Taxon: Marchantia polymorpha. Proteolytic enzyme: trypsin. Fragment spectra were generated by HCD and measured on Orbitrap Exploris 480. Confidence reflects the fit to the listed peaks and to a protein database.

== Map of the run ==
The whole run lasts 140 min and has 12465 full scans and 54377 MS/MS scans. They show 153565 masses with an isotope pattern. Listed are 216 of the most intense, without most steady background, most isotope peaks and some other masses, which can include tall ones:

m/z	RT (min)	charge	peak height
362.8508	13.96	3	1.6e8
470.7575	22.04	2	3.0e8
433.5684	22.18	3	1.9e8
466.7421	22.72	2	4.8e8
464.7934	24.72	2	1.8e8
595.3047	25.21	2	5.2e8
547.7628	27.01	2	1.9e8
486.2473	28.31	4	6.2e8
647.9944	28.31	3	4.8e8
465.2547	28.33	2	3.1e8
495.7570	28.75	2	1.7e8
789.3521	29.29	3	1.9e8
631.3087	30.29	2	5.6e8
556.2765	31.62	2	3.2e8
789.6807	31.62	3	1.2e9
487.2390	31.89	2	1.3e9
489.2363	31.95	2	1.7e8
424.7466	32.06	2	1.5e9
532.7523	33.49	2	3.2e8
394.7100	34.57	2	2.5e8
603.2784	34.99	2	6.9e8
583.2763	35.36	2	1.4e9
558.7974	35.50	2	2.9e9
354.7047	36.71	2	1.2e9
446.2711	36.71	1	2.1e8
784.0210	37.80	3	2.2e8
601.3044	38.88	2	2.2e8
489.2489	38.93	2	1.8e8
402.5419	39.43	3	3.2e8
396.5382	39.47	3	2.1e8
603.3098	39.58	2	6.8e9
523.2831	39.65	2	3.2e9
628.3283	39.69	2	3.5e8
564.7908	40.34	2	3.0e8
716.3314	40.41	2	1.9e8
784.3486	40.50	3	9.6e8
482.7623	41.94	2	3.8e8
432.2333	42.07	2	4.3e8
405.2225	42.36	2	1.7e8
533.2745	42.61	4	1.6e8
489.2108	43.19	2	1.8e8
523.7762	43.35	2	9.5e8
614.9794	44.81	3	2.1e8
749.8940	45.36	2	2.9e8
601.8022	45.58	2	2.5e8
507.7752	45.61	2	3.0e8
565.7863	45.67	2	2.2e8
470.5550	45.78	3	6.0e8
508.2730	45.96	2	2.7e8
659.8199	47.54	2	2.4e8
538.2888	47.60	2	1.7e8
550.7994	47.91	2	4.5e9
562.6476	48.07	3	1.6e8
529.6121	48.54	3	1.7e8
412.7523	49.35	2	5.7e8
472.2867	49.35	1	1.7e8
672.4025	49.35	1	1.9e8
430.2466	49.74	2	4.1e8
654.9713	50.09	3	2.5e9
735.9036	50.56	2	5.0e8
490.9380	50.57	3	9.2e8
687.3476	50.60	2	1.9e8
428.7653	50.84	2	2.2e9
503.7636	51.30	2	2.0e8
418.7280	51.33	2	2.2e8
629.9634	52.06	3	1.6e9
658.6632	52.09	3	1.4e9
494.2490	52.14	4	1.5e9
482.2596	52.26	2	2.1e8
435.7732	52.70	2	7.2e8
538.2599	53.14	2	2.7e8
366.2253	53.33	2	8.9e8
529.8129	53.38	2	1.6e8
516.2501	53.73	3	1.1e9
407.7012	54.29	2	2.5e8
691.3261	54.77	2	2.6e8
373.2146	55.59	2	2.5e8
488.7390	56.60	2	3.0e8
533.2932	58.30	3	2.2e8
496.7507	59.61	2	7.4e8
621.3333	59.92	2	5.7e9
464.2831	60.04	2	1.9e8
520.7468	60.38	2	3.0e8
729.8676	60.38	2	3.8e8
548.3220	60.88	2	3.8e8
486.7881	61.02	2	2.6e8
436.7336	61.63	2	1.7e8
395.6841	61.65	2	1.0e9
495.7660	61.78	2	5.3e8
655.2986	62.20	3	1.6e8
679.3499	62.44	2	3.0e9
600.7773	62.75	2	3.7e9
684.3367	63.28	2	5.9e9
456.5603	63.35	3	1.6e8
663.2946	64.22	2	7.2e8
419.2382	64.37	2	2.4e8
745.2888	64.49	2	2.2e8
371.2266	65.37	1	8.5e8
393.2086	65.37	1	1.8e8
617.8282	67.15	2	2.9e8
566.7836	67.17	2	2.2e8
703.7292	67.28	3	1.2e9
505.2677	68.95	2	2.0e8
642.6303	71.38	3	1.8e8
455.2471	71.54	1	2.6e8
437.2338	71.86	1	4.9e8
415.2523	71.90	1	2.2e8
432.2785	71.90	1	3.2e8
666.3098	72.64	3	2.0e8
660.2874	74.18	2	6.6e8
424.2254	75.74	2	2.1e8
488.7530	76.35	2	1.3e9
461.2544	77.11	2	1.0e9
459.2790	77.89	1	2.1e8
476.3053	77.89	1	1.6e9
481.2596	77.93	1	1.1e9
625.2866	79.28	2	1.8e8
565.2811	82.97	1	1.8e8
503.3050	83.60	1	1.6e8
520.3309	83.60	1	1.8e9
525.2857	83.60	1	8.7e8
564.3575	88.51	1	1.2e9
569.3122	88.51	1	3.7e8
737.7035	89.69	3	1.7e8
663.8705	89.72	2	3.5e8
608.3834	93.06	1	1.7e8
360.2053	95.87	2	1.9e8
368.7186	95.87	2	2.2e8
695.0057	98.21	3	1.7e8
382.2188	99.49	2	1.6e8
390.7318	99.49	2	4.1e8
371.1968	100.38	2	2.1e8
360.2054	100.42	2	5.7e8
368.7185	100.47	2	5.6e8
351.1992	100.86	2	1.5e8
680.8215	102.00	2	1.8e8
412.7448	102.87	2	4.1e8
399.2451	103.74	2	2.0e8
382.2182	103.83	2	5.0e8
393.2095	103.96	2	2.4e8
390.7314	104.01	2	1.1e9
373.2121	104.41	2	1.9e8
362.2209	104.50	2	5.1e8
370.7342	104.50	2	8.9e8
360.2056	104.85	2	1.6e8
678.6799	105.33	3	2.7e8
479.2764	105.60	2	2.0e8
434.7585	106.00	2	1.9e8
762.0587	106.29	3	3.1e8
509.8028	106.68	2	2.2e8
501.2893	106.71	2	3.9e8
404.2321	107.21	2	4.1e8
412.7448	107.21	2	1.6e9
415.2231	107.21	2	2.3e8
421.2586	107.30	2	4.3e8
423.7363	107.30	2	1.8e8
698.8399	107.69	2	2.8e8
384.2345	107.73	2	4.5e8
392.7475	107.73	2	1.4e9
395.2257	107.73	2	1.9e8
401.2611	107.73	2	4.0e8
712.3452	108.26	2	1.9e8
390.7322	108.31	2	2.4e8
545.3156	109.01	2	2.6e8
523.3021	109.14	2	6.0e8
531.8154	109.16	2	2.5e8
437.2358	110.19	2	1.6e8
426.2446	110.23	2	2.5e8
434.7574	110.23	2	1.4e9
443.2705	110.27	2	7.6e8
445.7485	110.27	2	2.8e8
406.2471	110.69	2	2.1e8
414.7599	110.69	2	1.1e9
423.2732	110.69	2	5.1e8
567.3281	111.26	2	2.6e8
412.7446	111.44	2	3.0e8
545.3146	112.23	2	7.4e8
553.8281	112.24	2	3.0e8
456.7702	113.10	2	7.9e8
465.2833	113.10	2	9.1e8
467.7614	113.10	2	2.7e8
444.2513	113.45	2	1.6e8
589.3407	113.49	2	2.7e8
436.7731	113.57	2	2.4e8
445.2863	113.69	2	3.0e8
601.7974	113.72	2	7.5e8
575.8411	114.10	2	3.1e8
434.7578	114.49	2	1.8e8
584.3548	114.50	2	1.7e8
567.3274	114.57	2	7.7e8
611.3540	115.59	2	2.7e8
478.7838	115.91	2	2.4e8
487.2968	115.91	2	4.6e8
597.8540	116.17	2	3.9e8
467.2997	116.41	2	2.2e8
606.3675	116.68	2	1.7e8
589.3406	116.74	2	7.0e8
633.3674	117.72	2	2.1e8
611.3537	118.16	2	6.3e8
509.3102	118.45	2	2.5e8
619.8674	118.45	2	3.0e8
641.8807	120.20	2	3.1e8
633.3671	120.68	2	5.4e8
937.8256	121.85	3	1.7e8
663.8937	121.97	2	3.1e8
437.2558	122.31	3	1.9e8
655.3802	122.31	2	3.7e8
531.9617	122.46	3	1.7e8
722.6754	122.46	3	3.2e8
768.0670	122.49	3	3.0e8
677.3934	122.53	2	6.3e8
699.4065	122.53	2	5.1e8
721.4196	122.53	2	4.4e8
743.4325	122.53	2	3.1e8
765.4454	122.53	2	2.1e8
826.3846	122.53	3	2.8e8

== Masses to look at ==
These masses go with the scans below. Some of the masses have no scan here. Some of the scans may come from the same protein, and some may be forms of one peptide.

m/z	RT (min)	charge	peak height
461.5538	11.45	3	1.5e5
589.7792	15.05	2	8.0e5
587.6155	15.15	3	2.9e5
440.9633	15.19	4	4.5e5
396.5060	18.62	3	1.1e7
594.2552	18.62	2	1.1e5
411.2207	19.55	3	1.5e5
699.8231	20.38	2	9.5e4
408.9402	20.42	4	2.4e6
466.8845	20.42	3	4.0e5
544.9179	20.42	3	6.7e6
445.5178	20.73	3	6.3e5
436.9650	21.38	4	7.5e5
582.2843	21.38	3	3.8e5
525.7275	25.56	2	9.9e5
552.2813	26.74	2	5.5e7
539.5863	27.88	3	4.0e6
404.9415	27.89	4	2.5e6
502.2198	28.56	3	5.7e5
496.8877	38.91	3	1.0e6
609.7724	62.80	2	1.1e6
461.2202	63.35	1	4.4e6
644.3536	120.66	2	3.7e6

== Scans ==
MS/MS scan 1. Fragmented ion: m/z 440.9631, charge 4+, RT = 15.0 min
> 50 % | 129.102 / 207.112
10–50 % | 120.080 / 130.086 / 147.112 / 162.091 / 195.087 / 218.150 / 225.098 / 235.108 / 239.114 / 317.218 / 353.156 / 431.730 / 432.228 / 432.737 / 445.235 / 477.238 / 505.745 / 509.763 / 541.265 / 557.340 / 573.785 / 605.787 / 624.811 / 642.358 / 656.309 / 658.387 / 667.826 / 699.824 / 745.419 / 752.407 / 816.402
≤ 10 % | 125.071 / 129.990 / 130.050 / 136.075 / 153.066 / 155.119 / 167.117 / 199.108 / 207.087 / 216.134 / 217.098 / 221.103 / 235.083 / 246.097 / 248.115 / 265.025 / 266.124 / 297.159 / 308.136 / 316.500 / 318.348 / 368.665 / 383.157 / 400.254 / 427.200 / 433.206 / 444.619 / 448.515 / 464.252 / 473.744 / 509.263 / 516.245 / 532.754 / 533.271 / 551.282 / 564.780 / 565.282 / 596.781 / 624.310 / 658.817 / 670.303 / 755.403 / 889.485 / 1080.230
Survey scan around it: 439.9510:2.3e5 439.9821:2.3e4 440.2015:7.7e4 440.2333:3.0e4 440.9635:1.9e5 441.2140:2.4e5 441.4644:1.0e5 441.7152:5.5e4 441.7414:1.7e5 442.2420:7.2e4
What each peak is: {"y1-18": 129.102, "Imm-F": 120.080, "y1": 147.112, "b4-18": 432.228, "y2": 218.150, "y1-17": 130.086, "y10^2": 541.265, "y7-64": 752.407, "y11^2": 605.787, "y13-64^2": 667.826, "y13^2": 699.824, "y7": 816.402, "int HSQ": 353.156, "y8-64^2": 445.235, "y8^2": 477.238, "y11-64^2": 573.785, "y9^2": 505.745, "y12^2": 656.309, "y3": 317.218, "y12-64^2 M+1": 624.811, "y10-64^2 M+1": 509.763, "y9-64^2": 473.744, "y11-18^2": 596.781, "y4-64": 400.254, "b5-18": 533.271, "y10-64^2": 509.263, "b5": 551.282, "y12-64^2": 624.310, "y4": 464.252, "int AGH": 266.124, "b12^3": 433.206, "y10-17^2": 532.754, "b2-17": 199.108, "b2": 216.134}
Peptide: KSFSTEAGHSQHM[Oxidation]VAK
Probability correct: 99%
Protein: C2H2-type domain-containing protein (Mp_5g10240, A0AAF6BGV3)

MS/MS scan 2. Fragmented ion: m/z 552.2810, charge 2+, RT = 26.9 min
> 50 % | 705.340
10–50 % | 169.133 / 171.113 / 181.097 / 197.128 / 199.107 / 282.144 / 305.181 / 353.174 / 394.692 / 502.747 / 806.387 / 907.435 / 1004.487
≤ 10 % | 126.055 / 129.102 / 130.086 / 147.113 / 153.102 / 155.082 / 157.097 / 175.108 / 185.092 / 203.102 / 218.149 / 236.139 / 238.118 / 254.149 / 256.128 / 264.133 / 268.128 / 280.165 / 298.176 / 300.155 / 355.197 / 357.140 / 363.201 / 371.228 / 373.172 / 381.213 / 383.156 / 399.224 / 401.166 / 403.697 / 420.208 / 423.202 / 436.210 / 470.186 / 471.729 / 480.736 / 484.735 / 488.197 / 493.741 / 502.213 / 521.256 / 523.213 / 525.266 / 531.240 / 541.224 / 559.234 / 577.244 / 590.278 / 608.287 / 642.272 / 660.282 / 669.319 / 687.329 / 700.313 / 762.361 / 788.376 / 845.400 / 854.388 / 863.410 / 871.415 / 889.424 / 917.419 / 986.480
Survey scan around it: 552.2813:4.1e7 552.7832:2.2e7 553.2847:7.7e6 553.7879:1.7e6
What each peak is: {"y7": 705.340, "y9": 907.435, "y8": 806.387, "y10^2": 502.747, "int PTT-18": 282.144, "a2": 169.133, "int PT": 199.107, "y8-18^2": 394.692, "int PT-28": 171.113, "int PT-18": 181.097, "b2": 197.128, "y7^2": 353.174, "y10": 1004.487, "y3": 305.181, "y6": 608.287, "int PSTD": 401.166, "y1": 147.113, "y5": 521.256, "int PS": 185.092, "y7-18": 687.329, "y1-18": 129.102, "int PTT": 300.155, "y1-17": 130.086, "y8-18": 788.376, "y8^2": 403.697, "b4-18": 381.213, "y9-18": 889.424, "b3": 298.176, "int PSTDSA": 559.234, "y4": 420.208, "int PSTDS": 488.197, "int TT-28": 175.108, "y10-18^2": 493.741, "b4": 399.224, "a4": 371.228, "b3-18": 280.165, "int TT": 203.102, "int PS-28": 157.097, "y2": 218.149, "y10-18": 986.480, "y6-18": 590.278}
Peptide: VPTTPSTDSAK
Probability correct: 99%
Protein: C2H2-type domain-containing protein (Mp_5g10240, A0AAF6BGV3)

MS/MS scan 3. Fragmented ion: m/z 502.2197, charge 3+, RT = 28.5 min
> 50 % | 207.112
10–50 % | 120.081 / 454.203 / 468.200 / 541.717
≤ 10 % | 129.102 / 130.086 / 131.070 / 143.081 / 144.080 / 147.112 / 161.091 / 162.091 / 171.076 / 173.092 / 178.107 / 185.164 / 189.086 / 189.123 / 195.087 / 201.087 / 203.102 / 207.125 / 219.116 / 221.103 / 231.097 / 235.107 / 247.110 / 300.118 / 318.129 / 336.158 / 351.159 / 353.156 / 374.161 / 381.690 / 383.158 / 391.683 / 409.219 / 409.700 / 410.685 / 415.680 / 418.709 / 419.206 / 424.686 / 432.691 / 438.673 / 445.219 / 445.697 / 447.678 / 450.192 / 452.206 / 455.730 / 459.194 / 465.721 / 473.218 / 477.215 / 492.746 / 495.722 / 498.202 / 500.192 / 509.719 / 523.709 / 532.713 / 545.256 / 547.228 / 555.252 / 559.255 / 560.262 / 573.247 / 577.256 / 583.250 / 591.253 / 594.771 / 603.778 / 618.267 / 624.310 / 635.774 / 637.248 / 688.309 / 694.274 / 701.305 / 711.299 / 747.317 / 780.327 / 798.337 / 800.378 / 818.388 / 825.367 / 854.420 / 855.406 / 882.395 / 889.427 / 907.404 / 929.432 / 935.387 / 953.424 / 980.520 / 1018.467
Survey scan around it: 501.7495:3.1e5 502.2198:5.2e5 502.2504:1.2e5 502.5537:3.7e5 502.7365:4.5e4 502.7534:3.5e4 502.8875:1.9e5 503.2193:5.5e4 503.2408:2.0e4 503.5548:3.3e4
What each peak is: {"a2": 207.112, "Imm-F": 120.081, "b2": 235.107, "int ST-18": 171.076, "int M[Oxidation]V-28": 219.116, "int STE-18": 300.118, "int ST-28": 161.091, "int ST": 189.086, "y12-64^2": 603.778, "y12^2": 635.774, "int M[Oxidation]V": 247.110, "y9-64": 889.427, "int STE": 318.129, "y2": 189.123, "y9": 953.424, "y3": 336.158, "int HSQ": 353.156, "y8-64": 818.388, "y6": 688.309, "y9^2": 477.215, "y8": 882.395, "y11-18^2": 583.250, "y4": 473.218, "int TE": 231.097, "int EA-28": 173.092, "int EA": 201.087, "y4-64": 409.219, "y6-64": 624.310, "y7": 825.367, "int SQHM[Oxidation]": 500.192, "int TE-28": 203.102, "y8-18^2": 432.691, "y10-64": 1018.467, "int GH": 195.087, "y9-64^2": 445.219}
Peptide: SFSTEAGHSQHM[Oxidation]VA
Probability correct: 75%
Protein: C2H2-type domain-containing protein (Mp_5g10240, A0AAF6BGV3), if the peptide is right

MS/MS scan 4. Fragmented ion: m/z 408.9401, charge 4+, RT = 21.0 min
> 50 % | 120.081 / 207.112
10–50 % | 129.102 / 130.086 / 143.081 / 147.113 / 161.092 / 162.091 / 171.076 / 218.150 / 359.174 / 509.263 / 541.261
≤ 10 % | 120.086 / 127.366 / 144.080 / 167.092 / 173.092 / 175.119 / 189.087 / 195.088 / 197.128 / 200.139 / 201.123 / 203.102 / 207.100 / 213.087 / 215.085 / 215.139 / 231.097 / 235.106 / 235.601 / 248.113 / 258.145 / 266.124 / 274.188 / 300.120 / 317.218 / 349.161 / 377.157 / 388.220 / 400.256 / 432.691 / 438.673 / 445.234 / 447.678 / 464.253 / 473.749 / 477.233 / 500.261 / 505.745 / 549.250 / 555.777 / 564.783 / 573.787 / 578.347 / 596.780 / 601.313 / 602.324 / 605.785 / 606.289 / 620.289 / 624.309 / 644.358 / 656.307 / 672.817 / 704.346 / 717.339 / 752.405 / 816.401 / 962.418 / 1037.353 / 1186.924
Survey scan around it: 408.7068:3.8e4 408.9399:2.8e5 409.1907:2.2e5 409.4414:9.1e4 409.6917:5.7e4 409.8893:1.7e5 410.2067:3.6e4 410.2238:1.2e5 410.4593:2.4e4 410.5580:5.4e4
Against scan 1, the neutral mass is about 128.09 Da lighter. The peaks in common include that scan's y3, y4, y7, y8^2, y9^2, y10^2, y11^2 and y12^2.
What each peak is: {"a2": 207.112, "Imm-F": 120.081, "y1-18": 129.102, "int ST-28": 161.092, "y1": 147.113, "y1-17": 130.086, "y2": 218.150, "y10^2": 541.261, "int ST-18": 171.076, "y10-64^2": 509.263, "b2": 235.106, "int TE-28": 203.102, "int ST": 189.087, "y7": 816.401, "y11-18^2": 596.780, "y7-64": 752.405, "y8^2": 477.233, "y11-64^2": 573.787, "int TE": 231.097, "y11^2 M+1": 606.289, "y9^2": 505.745, "int GH": 195.088, "y2-18": 200.139, "y4-64": 400.256, "y12-64^2": 624.309, "y11^2": 605.785, "y2-17": 201.123, "int QH": 266.124, "y3": 317.218, "y4": 464.253, "int GH-28": 167.092, "y8-64^2": 445.234, "y9-64^2": 473.749, "y12^2": 656.307, "int TE-18": 213.087, "y5": 601.313}
Peptide: SFSTEAGHSQHM[Oxidation]VAK
Probability correct: 99%
Protein: C2H2-type domain-containing protein (Mp_5g10240, A0AAF6BGV3)

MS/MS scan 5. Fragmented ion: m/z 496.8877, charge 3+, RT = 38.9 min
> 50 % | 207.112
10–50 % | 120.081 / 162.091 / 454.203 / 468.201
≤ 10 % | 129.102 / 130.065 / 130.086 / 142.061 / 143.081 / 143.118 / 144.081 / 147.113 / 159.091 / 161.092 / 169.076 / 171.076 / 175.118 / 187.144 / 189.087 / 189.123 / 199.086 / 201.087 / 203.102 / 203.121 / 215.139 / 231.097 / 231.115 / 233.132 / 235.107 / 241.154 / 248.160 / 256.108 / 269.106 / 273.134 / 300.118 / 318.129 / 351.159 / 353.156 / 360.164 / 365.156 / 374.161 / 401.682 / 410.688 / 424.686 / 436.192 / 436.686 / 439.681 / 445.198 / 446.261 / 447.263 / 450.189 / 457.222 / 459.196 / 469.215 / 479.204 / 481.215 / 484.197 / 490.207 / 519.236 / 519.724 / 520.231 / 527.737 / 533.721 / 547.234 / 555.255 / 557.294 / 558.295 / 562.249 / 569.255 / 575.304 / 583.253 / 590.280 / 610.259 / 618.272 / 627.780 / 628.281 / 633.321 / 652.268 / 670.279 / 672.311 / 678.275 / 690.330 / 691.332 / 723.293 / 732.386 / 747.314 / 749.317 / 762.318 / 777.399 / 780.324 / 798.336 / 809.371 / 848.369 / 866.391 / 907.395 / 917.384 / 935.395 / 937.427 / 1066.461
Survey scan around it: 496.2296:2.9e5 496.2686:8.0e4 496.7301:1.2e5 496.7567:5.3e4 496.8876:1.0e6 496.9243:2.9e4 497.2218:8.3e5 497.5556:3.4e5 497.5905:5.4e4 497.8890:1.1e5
Against scan 4, this peptide measures about 144.09 Da lighter. Shared peaks include scan 4's b2. Shifted by that mass, divided by the ion's charge: scan 4's y5 to 457.222 (y4 here), y7 to 672.311 (y6 here), y10^2 to 469.215 (y9^2 here).
What each peak is: {"a2": 207.112, "Imm-F": 120.081, "b2": 235.107, "y2": 189.123, "int STE-18": 300.118, "y8": 866.391, "y4": 457.222, "y9": 937.427, "int STE": 318.129, "y6": 672.311, "int HSQ": 353.156, "int SQHM": 484.197, "y9^2": 469.215, "y12^2 M+1": 628.281, "y7": 809.371, "y12^2": 627.780}
Peptide: SFSTEAGHSQHMVA
Probability correct: 90%
Protein: C2H2-type domain-containing protein (Mp_5g10240, A0AAF6BGV3)

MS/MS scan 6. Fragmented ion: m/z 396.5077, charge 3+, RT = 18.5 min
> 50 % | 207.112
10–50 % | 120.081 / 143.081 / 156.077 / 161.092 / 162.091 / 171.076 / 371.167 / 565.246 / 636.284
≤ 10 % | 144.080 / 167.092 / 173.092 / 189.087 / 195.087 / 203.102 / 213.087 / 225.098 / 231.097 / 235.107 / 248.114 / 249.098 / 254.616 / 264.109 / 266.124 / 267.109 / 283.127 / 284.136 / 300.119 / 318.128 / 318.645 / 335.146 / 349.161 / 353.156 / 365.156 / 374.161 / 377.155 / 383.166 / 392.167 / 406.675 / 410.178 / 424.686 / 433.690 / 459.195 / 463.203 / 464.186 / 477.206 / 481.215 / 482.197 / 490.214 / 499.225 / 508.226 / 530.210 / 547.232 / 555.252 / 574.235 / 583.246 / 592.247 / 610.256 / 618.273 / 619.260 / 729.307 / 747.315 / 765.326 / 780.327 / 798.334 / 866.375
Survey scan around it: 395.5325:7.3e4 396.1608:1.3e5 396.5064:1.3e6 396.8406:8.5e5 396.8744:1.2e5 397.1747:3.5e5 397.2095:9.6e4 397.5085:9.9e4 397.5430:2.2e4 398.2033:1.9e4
Relative to scan 5, the neutral mass is about 301.14 Da lighter. Shared peaks include that scan's b2. Moved by the same mass: scan 5's y4 to 156.077 (y1 here), y6 to 371.167 (y3 here), y7 to 508.226 (y4 here), y8 to 565.246 (y5 here), y9 to 636.284 (y6 here).
What each peak is: {"a2": 207.112, "Imm-F": 120.081, "y1": 156.077, "y6": 636.284, "int ST-28": 161.092, "int ST-18": 171.076, "y5": 565.246, "y3": 371.167, "int ST": 189.087, "y7": 765.326, "y7-18^2": 374.161, "b2": 235.107, "int STE-18": 300.119, "y7-18": 747.315, "y8^2": 433.690, "y6^2": 318.645, "int TE-28": 203.102, "y4": 508.226, "y9^2": 477.206, "int TE": 231.097, "y2-18": 266.124, "y3-18": 353.156, "y5^2": 283.127, "y7^2": 383.166, "y2-17": 267.109, "y4^2": 254.616, "int GH": 195.087, "int GHSQ": 410.178, "y6-18": 618.273, "y8-18^2": 424.686, "y2": 284.136, "int TE-18": 213.087, "int STE": 318.128, "int HS": 225.098, "y8": 866.375, "y5-18": 547.232, "y6-17": 619.260, "int GH-28": 167.092, "y4-18": 490.214}
Peptide: SFSTEAGHSQH
Probability correct: 99%
Protein: C2H2-type domain-containing protein (Mp_5g10240, A0AAF6BGV3)

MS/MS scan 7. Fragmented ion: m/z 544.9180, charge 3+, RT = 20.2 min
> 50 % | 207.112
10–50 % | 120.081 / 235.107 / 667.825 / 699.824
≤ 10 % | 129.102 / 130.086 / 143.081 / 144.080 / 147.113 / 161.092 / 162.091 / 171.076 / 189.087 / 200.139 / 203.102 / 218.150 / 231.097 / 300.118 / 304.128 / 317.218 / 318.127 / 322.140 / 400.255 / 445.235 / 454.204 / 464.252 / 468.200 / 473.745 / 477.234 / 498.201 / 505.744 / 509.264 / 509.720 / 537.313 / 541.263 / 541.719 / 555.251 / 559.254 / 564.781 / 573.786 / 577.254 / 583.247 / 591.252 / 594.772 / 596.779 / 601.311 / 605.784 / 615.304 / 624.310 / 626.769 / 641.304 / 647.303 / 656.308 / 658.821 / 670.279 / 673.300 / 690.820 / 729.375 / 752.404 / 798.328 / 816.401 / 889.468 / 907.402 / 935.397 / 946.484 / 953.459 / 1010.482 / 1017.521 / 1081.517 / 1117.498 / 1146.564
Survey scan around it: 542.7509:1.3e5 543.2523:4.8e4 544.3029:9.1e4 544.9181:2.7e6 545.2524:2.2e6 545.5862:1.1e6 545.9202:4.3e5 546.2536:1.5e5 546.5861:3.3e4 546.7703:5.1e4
Same neutral mass as scan 4, at another charge. Shared peaks include that scan's y4, y5, y7, y8^2, y9^2, y10^2, y11^2 and y12^2.
What each peak is: {"a2": 207.112, "Imm-F": 120.081, "y13^2": 699.824, "y13-64^2": 667.825, "b2": 235.107, "y2": 218.150, "y10^2": 541.263, "y1-18": 129.102, "y1": 147.113, "y12^2": 656.308, "y7": 816.401, "int STE-18": 300.118, "y7-64": 752.404, "int ST-18": 171.076, "y12-64^2": 624.310, "y10-64^2": 509.264, "y11^2": 605.784, "y9-64": 946.484, "y8^2": 477.234, "int ST": 189.087, "y9": 1010.482, "y1-17": 130.086, "y11-64^2": 573.786, "y5": 601.311, "y3": 317.218, "y13-18^2": 690.820, "y9^2": 505.744, "y11-18^2": 596.779, "y9-64^2": 473.745, "y10-64": 1017.521, "int ST-28": 161.092, "y4": 464.252, "y10": 1081.517, "y8-64": 889.468, "y4-64": 400.255, "y8-64^2": 445.235, "y8": 953.459, "int STE": 318.127, "b3": 322.140, "int TE": 231.097, "b3-18": 304.128, "y5-64": 537.313, "y12-18^2": 647.303, "y6": 729.375, "y2-18": 200.139, "y11-64": 1146.564, "int TE-28": 203.102}
Peptide: SFSTEAGHSQHM[Oxidation]VAK
Probability correct: 99%
Protein: C2H2-type domain-containing protein (Mp_5g10240, A0AAF6BGV3)

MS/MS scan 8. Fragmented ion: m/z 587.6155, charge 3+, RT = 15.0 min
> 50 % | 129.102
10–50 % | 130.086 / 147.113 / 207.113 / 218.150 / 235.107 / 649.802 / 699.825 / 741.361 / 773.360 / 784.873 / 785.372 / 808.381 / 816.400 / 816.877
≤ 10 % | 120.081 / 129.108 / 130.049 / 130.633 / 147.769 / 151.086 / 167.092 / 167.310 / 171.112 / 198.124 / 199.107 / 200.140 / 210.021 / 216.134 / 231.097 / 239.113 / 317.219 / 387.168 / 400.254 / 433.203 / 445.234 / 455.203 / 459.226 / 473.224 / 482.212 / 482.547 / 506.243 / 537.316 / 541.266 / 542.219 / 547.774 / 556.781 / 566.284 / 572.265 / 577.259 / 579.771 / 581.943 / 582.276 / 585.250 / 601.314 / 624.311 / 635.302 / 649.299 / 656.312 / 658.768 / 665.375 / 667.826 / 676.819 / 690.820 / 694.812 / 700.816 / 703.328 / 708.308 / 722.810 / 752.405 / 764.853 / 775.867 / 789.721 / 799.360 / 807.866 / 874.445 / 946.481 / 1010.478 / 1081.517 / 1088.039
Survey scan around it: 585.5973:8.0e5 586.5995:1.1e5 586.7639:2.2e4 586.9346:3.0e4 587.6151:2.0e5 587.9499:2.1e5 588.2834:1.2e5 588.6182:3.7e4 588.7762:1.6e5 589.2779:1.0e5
The same neutral mass as scan 1, in a different charge state and at about the same time. Shared peaks include scan 1's b2, y1, y2, y3, y7, y10^2, y12^2 and y13^2.
What each peak is: {"y1-18": 129.102, "y15-64^2 M+1": 785.372, "y2": 218.150, "y7": 816.400, "y1": 147.113, "y15^2": 816.877, "y15-64^2": 784.873, "b8": 808.381, "y14^2": 773.360, "y1-17": 130.086, "y14-64^2": 741.361, "y13^2": 699.825, "y7-64": 752.405, "y3": 317.219, "b4-17": 433.203, "y13-64^2": 667.826, "y5": 601.314, "b15^2": 807.866, "y13-18^2": 690.820, "y9-64": 946.481, "b9^2": 473.224, "y4-64": 400.254, "b2": 216.134, "y9": 1010.478, "b2-17": 199.107, "y12^2": 656.312, "y6-64": 665.375, "y14-17^2": 764.853, "p-64^3": 566.284, "y12-64^2": 624.311, "b12^2": 649.299, "y2-18": 200.140, "y10": 1081.517, "Imm-F": 120.081, "b13^2": 722.810, "y10^2": 541.266, "y5-64": 537.316, "p-17^3 M+1": 582.276, "b2-18": 198.124, "b11-17^2": 572.265, "b15-17^2": 799.360, "p-17^3": 581.943, "int HM[Oxidation]VA": 455.203}
Peptide: KSFSTEAGHSQHM[Oxidation]VAK
Probability correct: 99%
Protein: C2H2-type domain-containing protein (Mp_5g10240, A0AAF6BGV3)

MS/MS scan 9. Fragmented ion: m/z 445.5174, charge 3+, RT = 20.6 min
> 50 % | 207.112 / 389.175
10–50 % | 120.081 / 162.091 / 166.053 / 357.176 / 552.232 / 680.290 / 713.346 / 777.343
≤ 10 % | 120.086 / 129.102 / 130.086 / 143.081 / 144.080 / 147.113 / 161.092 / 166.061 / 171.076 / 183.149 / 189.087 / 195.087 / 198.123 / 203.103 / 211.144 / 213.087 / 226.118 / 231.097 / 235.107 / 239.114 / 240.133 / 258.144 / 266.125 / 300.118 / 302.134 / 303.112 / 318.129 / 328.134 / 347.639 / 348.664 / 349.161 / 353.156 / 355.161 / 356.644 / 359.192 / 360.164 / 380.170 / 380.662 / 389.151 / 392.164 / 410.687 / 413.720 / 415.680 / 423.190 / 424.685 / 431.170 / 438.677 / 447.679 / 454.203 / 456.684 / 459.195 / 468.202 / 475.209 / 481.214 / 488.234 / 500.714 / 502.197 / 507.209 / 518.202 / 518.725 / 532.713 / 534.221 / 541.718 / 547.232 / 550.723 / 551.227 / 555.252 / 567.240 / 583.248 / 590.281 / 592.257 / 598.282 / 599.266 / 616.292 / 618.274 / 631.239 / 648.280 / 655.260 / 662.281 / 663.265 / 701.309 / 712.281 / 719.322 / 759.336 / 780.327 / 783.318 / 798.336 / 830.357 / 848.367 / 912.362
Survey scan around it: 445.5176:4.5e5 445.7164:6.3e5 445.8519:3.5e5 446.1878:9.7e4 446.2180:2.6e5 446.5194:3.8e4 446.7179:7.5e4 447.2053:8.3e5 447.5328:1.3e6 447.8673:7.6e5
Against scan 4, the neutral mass is about 298.20 Da lighter. Shared peaks include scan 4's b2. Shifted by that mass, divided by the ion's charge: that scan's y4 to 166.053 (y1 here), y5 to 303.112 (y2 here), y7 to 518.202 (y4 here), y8^2 to 328.134 (y5^2 here), y9^2 to 356.644 (y6^2 here).
What each peak is: {"a2": 207.112, "Imm-F": 120.081, "b7": 680.290, "b5": 552.232, "y1": 166.053, "b2": 235.107, "y2": 303.112, "y7": 783.318, "y4-64": 454.203, "y7-64": 719.322, "int STE-18": 300.118, "y6": 712.281, "y4": 518.202, "y6-64": 648.280, "y7^2": 392.164, "b7-18": 662.281, "y2-64": 239.114, "y7-64^2": 360.164, "y9^2": 507.209, "b5-18": 534.221, "y8-64": 848.367, "int STE": 318.129, "y8-18^2": 447.679, "y6^2": 356.644, "int HSQ": 353.156, "b4": 423.190, "y10-64^2": 518.725, "y5": 655.260, "y8": 912.362, "y8^2": 456.684, "y9-64^2": 475.209, "y8-64^2": 424.685, "y10^2": 550.723, "y10-18^2": 541.718, "y5^2": 328.134, "int AGH": 266.125, "y3": 431.170, "y6-18^2": 347.639, "int TEA": 302.134}
Peptide: SFSTEAGHSQHM[Oxidation]
Probability correct: 98%
Protein: C2H2-type domain-containing protein (Mp_5g10240, A0AAF6BGV3)

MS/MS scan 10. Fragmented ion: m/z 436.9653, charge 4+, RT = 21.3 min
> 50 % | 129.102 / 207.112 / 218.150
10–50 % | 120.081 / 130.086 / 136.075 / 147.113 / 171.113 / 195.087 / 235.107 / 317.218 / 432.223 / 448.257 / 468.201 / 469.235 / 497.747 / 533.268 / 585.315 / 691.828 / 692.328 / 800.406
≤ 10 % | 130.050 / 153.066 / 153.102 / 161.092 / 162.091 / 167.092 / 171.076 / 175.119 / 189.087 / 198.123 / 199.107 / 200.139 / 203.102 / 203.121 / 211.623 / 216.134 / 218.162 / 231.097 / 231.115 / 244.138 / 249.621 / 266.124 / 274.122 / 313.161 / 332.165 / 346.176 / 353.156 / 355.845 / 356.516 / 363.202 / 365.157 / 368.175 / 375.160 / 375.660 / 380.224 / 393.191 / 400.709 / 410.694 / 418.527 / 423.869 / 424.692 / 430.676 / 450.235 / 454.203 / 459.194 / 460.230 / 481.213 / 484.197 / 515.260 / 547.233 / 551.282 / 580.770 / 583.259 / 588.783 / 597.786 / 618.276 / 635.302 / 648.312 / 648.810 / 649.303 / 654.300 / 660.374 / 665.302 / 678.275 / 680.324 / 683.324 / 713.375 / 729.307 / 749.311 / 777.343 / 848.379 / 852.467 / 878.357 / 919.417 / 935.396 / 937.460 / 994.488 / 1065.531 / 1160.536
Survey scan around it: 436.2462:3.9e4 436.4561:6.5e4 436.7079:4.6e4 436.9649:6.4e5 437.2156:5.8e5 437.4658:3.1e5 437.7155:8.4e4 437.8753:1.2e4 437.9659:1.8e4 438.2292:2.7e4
Against scan 1, the neutral mass is about 15.99 Da lighter. The peaks in common include scan 1's b2, b5, y1, y2 and y3. Moved by the same mass, divided by the ion's charge: scan 1's y4 to 448.257, y7 to 800.406, y8^2 to 469.235, y9^2 to 497.747, y10^2 to 533.268.
What each peak is: {"y1-18": 129.102, "int SF-28": 207.112, "y2": 218.150, "Imm-F": 120.081, "y1": 147.113, "y10^2": 533.268, "y1-17": 130.086, "y7": 800.406, "y3": 317.218, "y4": 448.257, "b4-18": 432.223, "y8^2": 469.235, "y9^2": 497.747, "int SF": 235.107, "y13^2 M+1": 692.328, "y13^2": 691.828, "int VA": 171.113, "int GH": 195.087, "y5": 585.315, "y11-18^2": 588.783, "b5": 551.282, "y12^2 M+1": 648.810, "int GH-28": 167.092, "b6": 680.324, "int HSQ": 353.156, "y2-18": 200.139, "y12^2": 648.312, "int TE": 231.097, "int ST": 189.087, "b2-17": 199.107, "b11^2": 580.770, "b12^2": 649.303, "b4": 450.235, "b2": 216.134, "y6": 713.375, "y8-18^2": 460.230, "b2-18": 198.123, "int SQHM": 484.197, "int QH": 266.124, "y8^3": 313.161, "y9": 994.488, "int ST-18": 171.076, "y11^2": 597.786, "int TE-28": 203.102, "int ST-28": 161.092, "y9^3": 332.165, "y8": 937.460, "b3": 363.202, "int MV": 231.115, "y10": 1065.531, "int HMV": 368.175, "b3-17": 346.176, "b11": 1160.536, "y10^3": 355.845, "int MV-28": 203.121, "y7^2": 400.709}
Peptide: KSFSTEAGHSQHMVAK
Probability correct: 99%
Protein: C2H2-type domain-containing protein (Mp_5g10240, A0AAF6BGV3)

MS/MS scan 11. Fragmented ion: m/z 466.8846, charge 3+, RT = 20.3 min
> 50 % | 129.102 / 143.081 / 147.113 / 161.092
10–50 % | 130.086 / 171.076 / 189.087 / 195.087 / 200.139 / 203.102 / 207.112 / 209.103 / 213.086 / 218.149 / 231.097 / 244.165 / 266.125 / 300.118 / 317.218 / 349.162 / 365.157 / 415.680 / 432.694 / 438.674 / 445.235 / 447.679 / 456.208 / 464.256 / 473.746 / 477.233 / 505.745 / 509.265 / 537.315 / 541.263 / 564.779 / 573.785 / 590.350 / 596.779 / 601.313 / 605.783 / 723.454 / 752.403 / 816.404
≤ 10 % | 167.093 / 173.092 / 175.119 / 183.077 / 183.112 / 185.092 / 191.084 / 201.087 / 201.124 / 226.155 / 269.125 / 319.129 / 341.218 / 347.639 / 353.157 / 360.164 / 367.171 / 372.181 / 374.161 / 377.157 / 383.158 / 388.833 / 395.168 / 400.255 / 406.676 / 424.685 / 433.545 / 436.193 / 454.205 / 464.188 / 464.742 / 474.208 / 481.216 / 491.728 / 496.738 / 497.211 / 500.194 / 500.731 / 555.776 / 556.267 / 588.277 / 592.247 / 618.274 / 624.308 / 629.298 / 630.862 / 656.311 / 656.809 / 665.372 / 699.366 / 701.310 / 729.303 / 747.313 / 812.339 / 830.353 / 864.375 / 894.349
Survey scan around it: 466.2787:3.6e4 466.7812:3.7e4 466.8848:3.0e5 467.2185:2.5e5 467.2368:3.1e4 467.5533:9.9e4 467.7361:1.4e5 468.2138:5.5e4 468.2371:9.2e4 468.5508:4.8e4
Compared with scan 4, the neutral mass is about 234.10 Da lighter. The two peak together, so the shorter may have broken off the longer in the ion source. Shared peaks include that scan's y4, y5, y7, y8^2, y9^2, y10^2, y11^2 and y12^2.
What each peak is: {"y1-18": 129.102, "a2": 161.092, "y1": 147.113, "b2": 189.087, "b2-18": 171.076, "y2": 218.149, "y10^2": 541.263, "y1-17": 130.086, "y10-64^2": 509.265, "y11-64^2": 573.785, "y7": 816.404, "y11-18^2": 596.779, "y8^2": 477.233, "y7-64": 752.403, "y11^2": 605.783, "y9^2": 505.745, "y8-64^2": 445.235, "y9-64^2": 473.746, "y5": 601.313, "y3": 317.218, "y2-18": 200.139, "b3-18": 300.118, "y4": 464.256, "int AGH": 266.125, "y5-64": 537.315, "y9-18^2": 496.738, "y4-64": 400.255, "int HSQ": 353.157, "y6-64": 665.372, "y12^2 M+1": 656.809, "int EAGH": 395.168, "int SQHM[Oxidation]": 500.194, "y12^2": 656.311, "y2-17": 201.124, "y12-64^2": 624.308}
Peptide: STEAGHSQHM[Oxidation]VAK
Probability correct: 99%
Protein: C2H2-type domain-containing protein (Mp_5g10240, A0AAF6BGV3)

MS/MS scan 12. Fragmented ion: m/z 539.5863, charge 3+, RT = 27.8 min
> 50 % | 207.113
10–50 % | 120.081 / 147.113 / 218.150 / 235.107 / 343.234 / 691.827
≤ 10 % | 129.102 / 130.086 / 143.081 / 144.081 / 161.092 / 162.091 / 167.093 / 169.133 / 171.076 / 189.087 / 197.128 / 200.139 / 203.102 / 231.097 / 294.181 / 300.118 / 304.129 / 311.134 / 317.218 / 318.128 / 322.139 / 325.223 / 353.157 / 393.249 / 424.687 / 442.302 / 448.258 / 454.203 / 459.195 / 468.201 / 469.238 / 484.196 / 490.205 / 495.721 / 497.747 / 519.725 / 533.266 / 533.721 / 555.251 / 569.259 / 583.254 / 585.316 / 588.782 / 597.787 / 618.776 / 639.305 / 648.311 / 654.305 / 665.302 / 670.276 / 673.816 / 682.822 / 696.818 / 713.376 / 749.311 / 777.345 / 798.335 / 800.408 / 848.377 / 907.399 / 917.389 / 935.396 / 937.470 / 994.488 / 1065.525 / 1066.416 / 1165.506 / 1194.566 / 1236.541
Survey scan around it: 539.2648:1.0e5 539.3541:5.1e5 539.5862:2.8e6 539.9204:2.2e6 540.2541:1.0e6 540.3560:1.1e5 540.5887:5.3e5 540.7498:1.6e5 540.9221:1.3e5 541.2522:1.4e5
Compared with scan 4, this peptide measures about 15.99 Da lighter. The peaks in common include scan 4's b2, y1, y2 and y3. Shifted by that mass, divided by the ion's charge: scan 4's y4 to 448.258, y5 to 585.316, y7 to 800.408, y8^2 to 469.238, y9^2 to 497.747.
What each peak is: {"a2": 207.113, "Imm-F": 120.081, "y13^2": 691.827, "y2": 218.150, "y1": 147.113, "b2": 235.107, "y1-18": 129.102, "y7": 800.408, "y10^2": 533.266, "y9": 994.488, "y3": 317.218, "y12^2": 648.311, "y1-17": 130.086, "int ST-18": 171.076, "int STE-18": 300.118, "y11^2": 597.787, "y10": 1065.525, "y9^2": 497.747, "y13-18^2": 682.822, "int ST": 189.087, "y11-18^2": 588.782, "y8^2": 469.238, "y5": 585.316, "y8": 937.470, "y4": 448.258, "int ST-28": 161.092, "y2-18": 200.139, "y6": 713.376, "int TE": 231.097, "y11": 1194.566, "y12-18^2": 639.305, "int HSQ": 353.157, "int STE": 318.128, "b3-18": 304.129, "int SQHM": 484.196, "b3": 322.139, "int TE-28": 203.102}
Peptide: SFSTEAGHSQHMVAK
Probability correct: 99%
Protein: C2H2-type domain-containing protein (Mp_5g10240, A0AAF6BGV3)

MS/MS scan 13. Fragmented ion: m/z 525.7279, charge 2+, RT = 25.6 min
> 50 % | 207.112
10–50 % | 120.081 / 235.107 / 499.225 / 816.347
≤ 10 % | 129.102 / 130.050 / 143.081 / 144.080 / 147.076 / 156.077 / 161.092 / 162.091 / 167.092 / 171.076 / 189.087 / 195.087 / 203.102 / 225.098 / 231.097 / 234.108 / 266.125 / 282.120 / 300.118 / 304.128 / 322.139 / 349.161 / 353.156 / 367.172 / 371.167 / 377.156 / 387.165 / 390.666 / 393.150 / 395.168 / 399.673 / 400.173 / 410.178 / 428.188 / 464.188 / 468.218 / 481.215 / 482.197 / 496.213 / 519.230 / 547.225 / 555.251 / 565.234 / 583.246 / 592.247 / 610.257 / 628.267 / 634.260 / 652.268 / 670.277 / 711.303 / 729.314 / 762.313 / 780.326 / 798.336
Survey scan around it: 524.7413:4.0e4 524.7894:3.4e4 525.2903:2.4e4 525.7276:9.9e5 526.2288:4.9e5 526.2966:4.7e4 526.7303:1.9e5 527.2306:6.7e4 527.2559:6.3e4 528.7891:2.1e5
Compared with scan 6, the neutral mass is about 137.06 Da lighter. Shared peaks include scan 6's b2. Shifted by that mass: scan 6's y2 to 147.076 (y1 here), y3 to 234.108 (y2 here), y4 to 371.167 (y3 here), y5 to 428.188 (y4 here), y6 to 499.225 (y5 here).
What each peak is: {"a2": 207.112, "Imm-F": 120.081, "y8": 816.347, "b2": 235.107, "y5": 499.225, "y3": 371.167, "y4": 428.188, "y7": 729.314, "y8-18": 798.336, "y6": 628.267, "y3-18": 353.156, "y6-18": 610.257, "int GH": 195.087, "y2": 234.108, "int AGH": 266.125, "int ST-18": 171.076, "int HS": 225.098, "y5-18": 481.215, "y4-18": 410.178, "b3-18": 304.128, "y7-18": 711.303, "int ST-28": 161.092, "int ST": 189.087, "y5-17": 482.197, "y1": 147.076, "int GHS": 282.120, "int GH-28": 167.092, "b3": 322.139, "int EAGH": 395.168, "y1-17": 130.050, "int TE": 231.097, "int TE-28": 203.102, "b8-18^2": 400.173, "y8-18^2": 399.673}
Peptide: SFSTEAGHSQ
Probability correct: 99%
Protein: C2H2-type domain-containing protein (Mp_5g10240, A0AAF6BGV3)

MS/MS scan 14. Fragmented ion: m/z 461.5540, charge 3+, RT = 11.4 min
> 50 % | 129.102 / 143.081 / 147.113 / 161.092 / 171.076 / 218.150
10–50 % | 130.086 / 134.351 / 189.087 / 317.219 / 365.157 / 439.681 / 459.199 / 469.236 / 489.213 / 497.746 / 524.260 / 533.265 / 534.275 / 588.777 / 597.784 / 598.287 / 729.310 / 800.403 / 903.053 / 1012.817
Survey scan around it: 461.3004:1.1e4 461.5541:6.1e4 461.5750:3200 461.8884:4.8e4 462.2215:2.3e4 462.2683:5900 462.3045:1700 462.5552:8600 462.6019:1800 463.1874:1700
Against scan 11, this peptide measures about 15.99 Da lighter. Recurring here: scan 11's b2, y1, y2 and y3. Shifted by that mass, divided by the ion's charge: that scan's y7 to 800.403, y8^2 to 469.236, y9^2 to 497.746, y10^2 to 533.265, y11^2 to 597.784.
What each peak is: {"y1-18": 129.102, "y2": 218.150, "a2": 161.092, "y1": 147.113, "b2-18": 171.076, "b2": 189.087, "y7": 800.403, "y10^2": 533.265, "y1-17": 130.086, "y3": 317.219, "y9^2": 497.746, "y10-18^2": 524.260, "y11^2 M+1": 598.287, "y11-18^2": 588.777, "y11^2": 597.784, "b9-18^2": 459.199, "y8^2": 469.236}
Peptide: STEAGHSQHMVAK
Probability correct: 99%
Protein: C2H2-type domain-containing protein (Mp_5g10240, A0AAF6BGV3)

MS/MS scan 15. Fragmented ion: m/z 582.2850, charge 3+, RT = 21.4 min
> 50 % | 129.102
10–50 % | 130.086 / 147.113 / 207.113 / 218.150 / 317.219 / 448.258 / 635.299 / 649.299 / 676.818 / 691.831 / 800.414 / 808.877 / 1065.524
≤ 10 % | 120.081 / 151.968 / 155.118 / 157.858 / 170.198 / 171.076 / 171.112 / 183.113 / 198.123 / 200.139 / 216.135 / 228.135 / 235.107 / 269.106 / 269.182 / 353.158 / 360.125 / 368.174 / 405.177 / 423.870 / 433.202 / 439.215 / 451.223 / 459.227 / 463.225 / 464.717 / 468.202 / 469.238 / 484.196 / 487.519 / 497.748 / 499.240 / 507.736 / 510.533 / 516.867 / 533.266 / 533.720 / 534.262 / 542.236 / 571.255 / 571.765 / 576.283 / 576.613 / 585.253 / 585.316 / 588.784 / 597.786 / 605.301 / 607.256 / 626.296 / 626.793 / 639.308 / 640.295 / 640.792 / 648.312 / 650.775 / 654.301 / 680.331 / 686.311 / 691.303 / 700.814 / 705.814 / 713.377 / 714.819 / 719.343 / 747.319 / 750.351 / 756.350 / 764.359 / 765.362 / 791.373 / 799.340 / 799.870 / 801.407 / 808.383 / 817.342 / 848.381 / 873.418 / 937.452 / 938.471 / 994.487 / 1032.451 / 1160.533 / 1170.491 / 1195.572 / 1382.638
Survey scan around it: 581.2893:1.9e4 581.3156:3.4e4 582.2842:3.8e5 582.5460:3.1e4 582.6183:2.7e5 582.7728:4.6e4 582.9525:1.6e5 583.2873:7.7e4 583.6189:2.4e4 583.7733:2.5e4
The same neutral mass as scan 10, at another charge and at about the same time. Shared peaks include that scan's y8^2, y9, y9^2, y10, y10^2, y11^2, y12^2 and y13^2.
What each peak is: {"y1-18": 129.102, "y2": 218.150, "y1": 147.113, "b12^2": 649.299, "y15^2": 808.877, "y1-17": 130.086, "int SF-28": 207.113, "y7": 800.414, "y13^2": 691.831, "y4": 448.258, "y3": 317.219, "y10": 1065.524, "Imm-F": 120.081, "y9": 994.487, "int SF": 235.107, "b13^2": 714.819, "y14^2": 765.362, "y10^2": 533.266, "y2-18": 200.139, "y12^2": 648.312, "b8": 808.383, "y5": 585.316, "p-17^3": 576.613, "int HSQ": 353.158, "b2": 216.135, "int HM": 269.106, "int VA": 171.112, "y6": 713.377, "y8^2": 469.238, "b12-17^2": 640.792, "y13": 1382.638, "b2-18": 198.123, "y11^2": 597.786, "b15^2": 799.870, "b12-18^2": 640.295, "b11": 1160.533, "y12-18^2": 639.308, "b14^2": 764.359, "y11-18^2": 588.784, "int SQHM": 484.196, "b13-18^2": 705.814, "y14-18^2": 756.350, "b11-18^2": 571.765, "int HMV": 368.174, "b10-18^2": 507.736, "y9^2": 497.748, "int HMVA": 439.215, "b6": 680.331, "p-18^3": 576.283}
Peptide: KSFSTEAGHSQHMVAK
Probability correct: 99%
Protein: C2H2-type domain-containing protein (Mp_5g10240, A0AAF6BGV3)

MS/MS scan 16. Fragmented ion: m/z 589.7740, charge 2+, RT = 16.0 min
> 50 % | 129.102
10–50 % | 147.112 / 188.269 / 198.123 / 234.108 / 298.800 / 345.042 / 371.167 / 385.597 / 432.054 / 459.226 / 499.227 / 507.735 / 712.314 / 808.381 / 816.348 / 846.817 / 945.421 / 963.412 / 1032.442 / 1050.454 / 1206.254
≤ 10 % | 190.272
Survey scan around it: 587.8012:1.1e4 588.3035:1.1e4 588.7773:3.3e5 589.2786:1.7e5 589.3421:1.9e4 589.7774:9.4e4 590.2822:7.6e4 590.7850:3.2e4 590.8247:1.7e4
Against scan 13, the neutral mass is about 128.09 Da heavier. Recurring here: that scan's y2, y3, y5 and y8.
What each peak is: {"y5": 499.227, "y2": 234.108, "y10": 1050.454, "y3": 371.167, "y8": 816.348, "y9": 963.412, "y10-18": 1032.442, "b2-18": 198.123, "b8": 808.381, "y9-18": 945.421, "b10-18^2": 507.735}
Peptide: KSFSTEAGHSQ
Probability correct: 99%
Protein: C2H2-type domain-containing protein (Mp_5g10240, A0AAF6BGV3)

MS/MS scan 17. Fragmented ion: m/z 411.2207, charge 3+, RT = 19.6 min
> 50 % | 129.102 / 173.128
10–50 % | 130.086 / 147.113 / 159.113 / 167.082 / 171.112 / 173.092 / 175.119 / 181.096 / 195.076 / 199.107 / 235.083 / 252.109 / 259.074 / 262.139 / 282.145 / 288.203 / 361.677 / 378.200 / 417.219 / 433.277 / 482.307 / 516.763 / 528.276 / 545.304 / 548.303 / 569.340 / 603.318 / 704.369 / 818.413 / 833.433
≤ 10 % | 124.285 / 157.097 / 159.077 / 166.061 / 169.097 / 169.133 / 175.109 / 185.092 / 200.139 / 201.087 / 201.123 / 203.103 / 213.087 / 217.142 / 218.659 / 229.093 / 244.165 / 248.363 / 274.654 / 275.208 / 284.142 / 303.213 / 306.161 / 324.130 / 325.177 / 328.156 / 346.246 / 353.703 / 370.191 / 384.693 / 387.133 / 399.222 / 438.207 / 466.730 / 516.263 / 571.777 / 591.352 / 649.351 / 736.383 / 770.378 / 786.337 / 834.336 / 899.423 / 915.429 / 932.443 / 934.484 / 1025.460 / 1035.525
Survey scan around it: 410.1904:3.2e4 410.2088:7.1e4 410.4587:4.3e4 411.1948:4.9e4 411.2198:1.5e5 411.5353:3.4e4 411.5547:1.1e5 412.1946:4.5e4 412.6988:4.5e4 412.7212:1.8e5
Against scan 2, this peptide measures about 128.09 Da heavier. The peaks in common include that scan's b4 and y1. Moved by the same mass: scan 2's y2 to 346.246 (y3 here), y3 to 433.277 (y4 here), y4 to 548.303 (y5 here), y5 to 649.351 (y6 here), y6 to 736.383 (y7 here).
What each peak is: {"y1-18": 129.102, "y8": 833.433, "y8^2": 417.219, "y1-17": 130.086, "y1": 147.113, "y11^3": 378.200, "y4": 433.277, "y5": 548.303, "y2": 275.208, "y7": 736.383, "y9": 934.484, "a2": 169.133, "y4^2": 217.142, "y10": 1035.525, "y6": 649.351, "y6^2": 325.177, "b4": 399.222, "y5^2": 274.654, "y3": 346.246}
Peptide: VPTTPSTDSAKK
Probability correct: 99%
Protein: C2H2-type domain-containing protein (Mp_5g10240, A0AAF6BGV3)

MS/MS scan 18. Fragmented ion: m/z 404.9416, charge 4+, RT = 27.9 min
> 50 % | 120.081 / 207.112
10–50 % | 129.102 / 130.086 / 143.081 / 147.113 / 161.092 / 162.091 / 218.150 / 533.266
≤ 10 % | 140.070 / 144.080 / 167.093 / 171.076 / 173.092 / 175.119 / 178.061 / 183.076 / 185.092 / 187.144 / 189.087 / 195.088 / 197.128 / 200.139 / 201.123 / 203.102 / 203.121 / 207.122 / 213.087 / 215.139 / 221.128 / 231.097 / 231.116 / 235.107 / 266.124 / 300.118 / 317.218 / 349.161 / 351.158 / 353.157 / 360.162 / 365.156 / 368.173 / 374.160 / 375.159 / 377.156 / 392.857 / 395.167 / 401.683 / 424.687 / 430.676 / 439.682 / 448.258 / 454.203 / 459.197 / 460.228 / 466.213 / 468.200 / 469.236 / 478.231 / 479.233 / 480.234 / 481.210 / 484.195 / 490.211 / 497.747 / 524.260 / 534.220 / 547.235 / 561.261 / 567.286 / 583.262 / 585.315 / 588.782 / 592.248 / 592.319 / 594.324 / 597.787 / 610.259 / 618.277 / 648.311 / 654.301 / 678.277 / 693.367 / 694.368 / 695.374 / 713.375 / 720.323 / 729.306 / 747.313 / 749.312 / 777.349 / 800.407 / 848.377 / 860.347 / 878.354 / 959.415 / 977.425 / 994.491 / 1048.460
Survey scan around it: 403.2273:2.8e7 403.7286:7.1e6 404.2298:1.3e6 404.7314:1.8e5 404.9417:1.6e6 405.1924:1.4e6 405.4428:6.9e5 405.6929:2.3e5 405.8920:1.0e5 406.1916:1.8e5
The same neutral mass as scan 12, at another charge and at about the same time. Recurring here: that scan's y6, y7, y8^2, y9, y9^2, y10^2, y11^2 and y12^2.
What each peak is: {"a2": 207.112, "Imm-F": 120.081, "y2": 218.150, "y1": 147.113, "y1-18": 129.102, "int ST-28": 161.092, "y10^2": 533.266, "y1-17": 130.086, "y7": 800.407, "b2": 235.107, "y11^2": 597.787, "y11-18^2": 588.782, "int ST-18": 171.076, "int ST": 189.087, "int TE-28": 203.102, "y9^2": 497.747, "y8^2": 469.236, "y3": 317.218, "y4": 448.258, "y5": 585.315, "int TE": 231.097, "y12^2": 648.311, "int HSQ": 353.157, "int SQHM": 484.195, "y2-18": 200.139, "y6": 713.375, "int QH": 266.124, "int GH": 195.088, "y10-18^2": 524.260, "y9": 994.491, "int GH-28": 167.093, "int HSQH": 490.211, "y8-18^2": 460.228, "int TE-18": 213.087, "int MV-28": 203.121, "int EAGH": 395.167, "y2-17": 201.123, "int HMV": 368.173, "b5-18": 534.220, "int MV": 231.116}
Peptide: SFSTEAGHSQHMVAK
Probability correct: 99%
Protein: C2H2-type domain-containing protein (Mp_5g10240, A0AAF6BGV3)

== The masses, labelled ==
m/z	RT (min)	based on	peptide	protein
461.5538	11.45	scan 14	STEAGHSQHMVAK	C2H2-type domain-containing protein (A0AAF6BGV3)
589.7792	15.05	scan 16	KSFSTEAGHSQ	C2H2-type domain-containing protein (A0AAF6BGV3)
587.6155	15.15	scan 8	KSFSTEAGHSQHM[Oxidation]VAK	C2H2-type domain-containing protein (A0AAF6BGV3)
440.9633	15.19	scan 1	KSFSTEAGHSQHM[Oxidation]VAK	C2H2-type domain-containing protein (A0AAF6BGV3)
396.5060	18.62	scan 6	SFSTEAGHSQH	C2H2-type domain-containing protein (A0AAF6BGV3)
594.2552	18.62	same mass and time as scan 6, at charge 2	SFSTEAGHSQH	C2H2-type domain-containing protein (A0AAF6BGV3)
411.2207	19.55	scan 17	VPTTPSTDSAKK	C2H2-type domain-containing protein (A0AAF6BGV3)
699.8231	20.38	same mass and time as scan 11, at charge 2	STEAGHSQHM[Oxidation]VAK	C2H2-type domain-containing protein (A0AAF6BGV3)
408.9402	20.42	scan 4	SFSTEAGHSQHM[Oxidation]VAK	C2H2-type domain-containing protein (A0AAF6BGV3)
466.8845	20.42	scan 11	STEAGHSQHM[Oxidation]VAK	C2H2-type domain-containing protein (A0AAF6BGV3)
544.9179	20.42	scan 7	SFSTEAGHSQHM[Oxidation]VAK	C2H2-type domain-containing protein (A0AAF6BGV3)
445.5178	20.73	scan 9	SFSTEAGHSQHM[Oxidation]	C2H2-type domain-containing protein (A0AAF6BGV3)
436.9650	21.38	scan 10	KSFSTEAGHSQHMVAK	C2H2-type domain-containing protein (A0AAF6BGV3)
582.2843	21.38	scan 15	KSFSTEAGHSQHMVAK	C2H2-type domain-containing protein (A0AAF6BGV3)
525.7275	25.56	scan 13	SFSTEAGHSQ	C2H2-type domain-containing protein (A0AAF6BGV3)
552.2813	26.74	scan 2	VPTTPSTDSAK	C2H2-type domain-containing protein (A0AAF6BGV3)
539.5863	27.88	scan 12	SFSTEAGHSQHMVAK	C2H2-type domain-containing protein (A0AAF6BGV3)
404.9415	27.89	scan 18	SFSTEAGHSQHMVAK	C2H2-type domain-containing protein (A0AAF6BGV3)
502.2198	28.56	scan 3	SFSTEAGHSQHM[Oxidation]VA (uncertain)	C2H2-type domain-containing protein (A0AAF6BGV3), if the peptide is right
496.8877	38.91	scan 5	SFSTEAGHSQHMVA	C2H2-type domain-containing protein (A0AAF6BGV3)
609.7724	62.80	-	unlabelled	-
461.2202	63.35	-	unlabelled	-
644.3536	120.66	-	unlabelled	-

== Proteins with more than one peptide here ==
- Scans 1, 2, 4, 5, 6, 7, 8, 9, 10, 11, 12, 13, 14, 15, 16, 17 and 18: 10 peptides of C2H2-type domain-containing protein (Mp_5g10240, A0AAF6BGV3). These scans cover residues 337-348 and 360-375 of its 381 residues. Scan 3 may belong here too.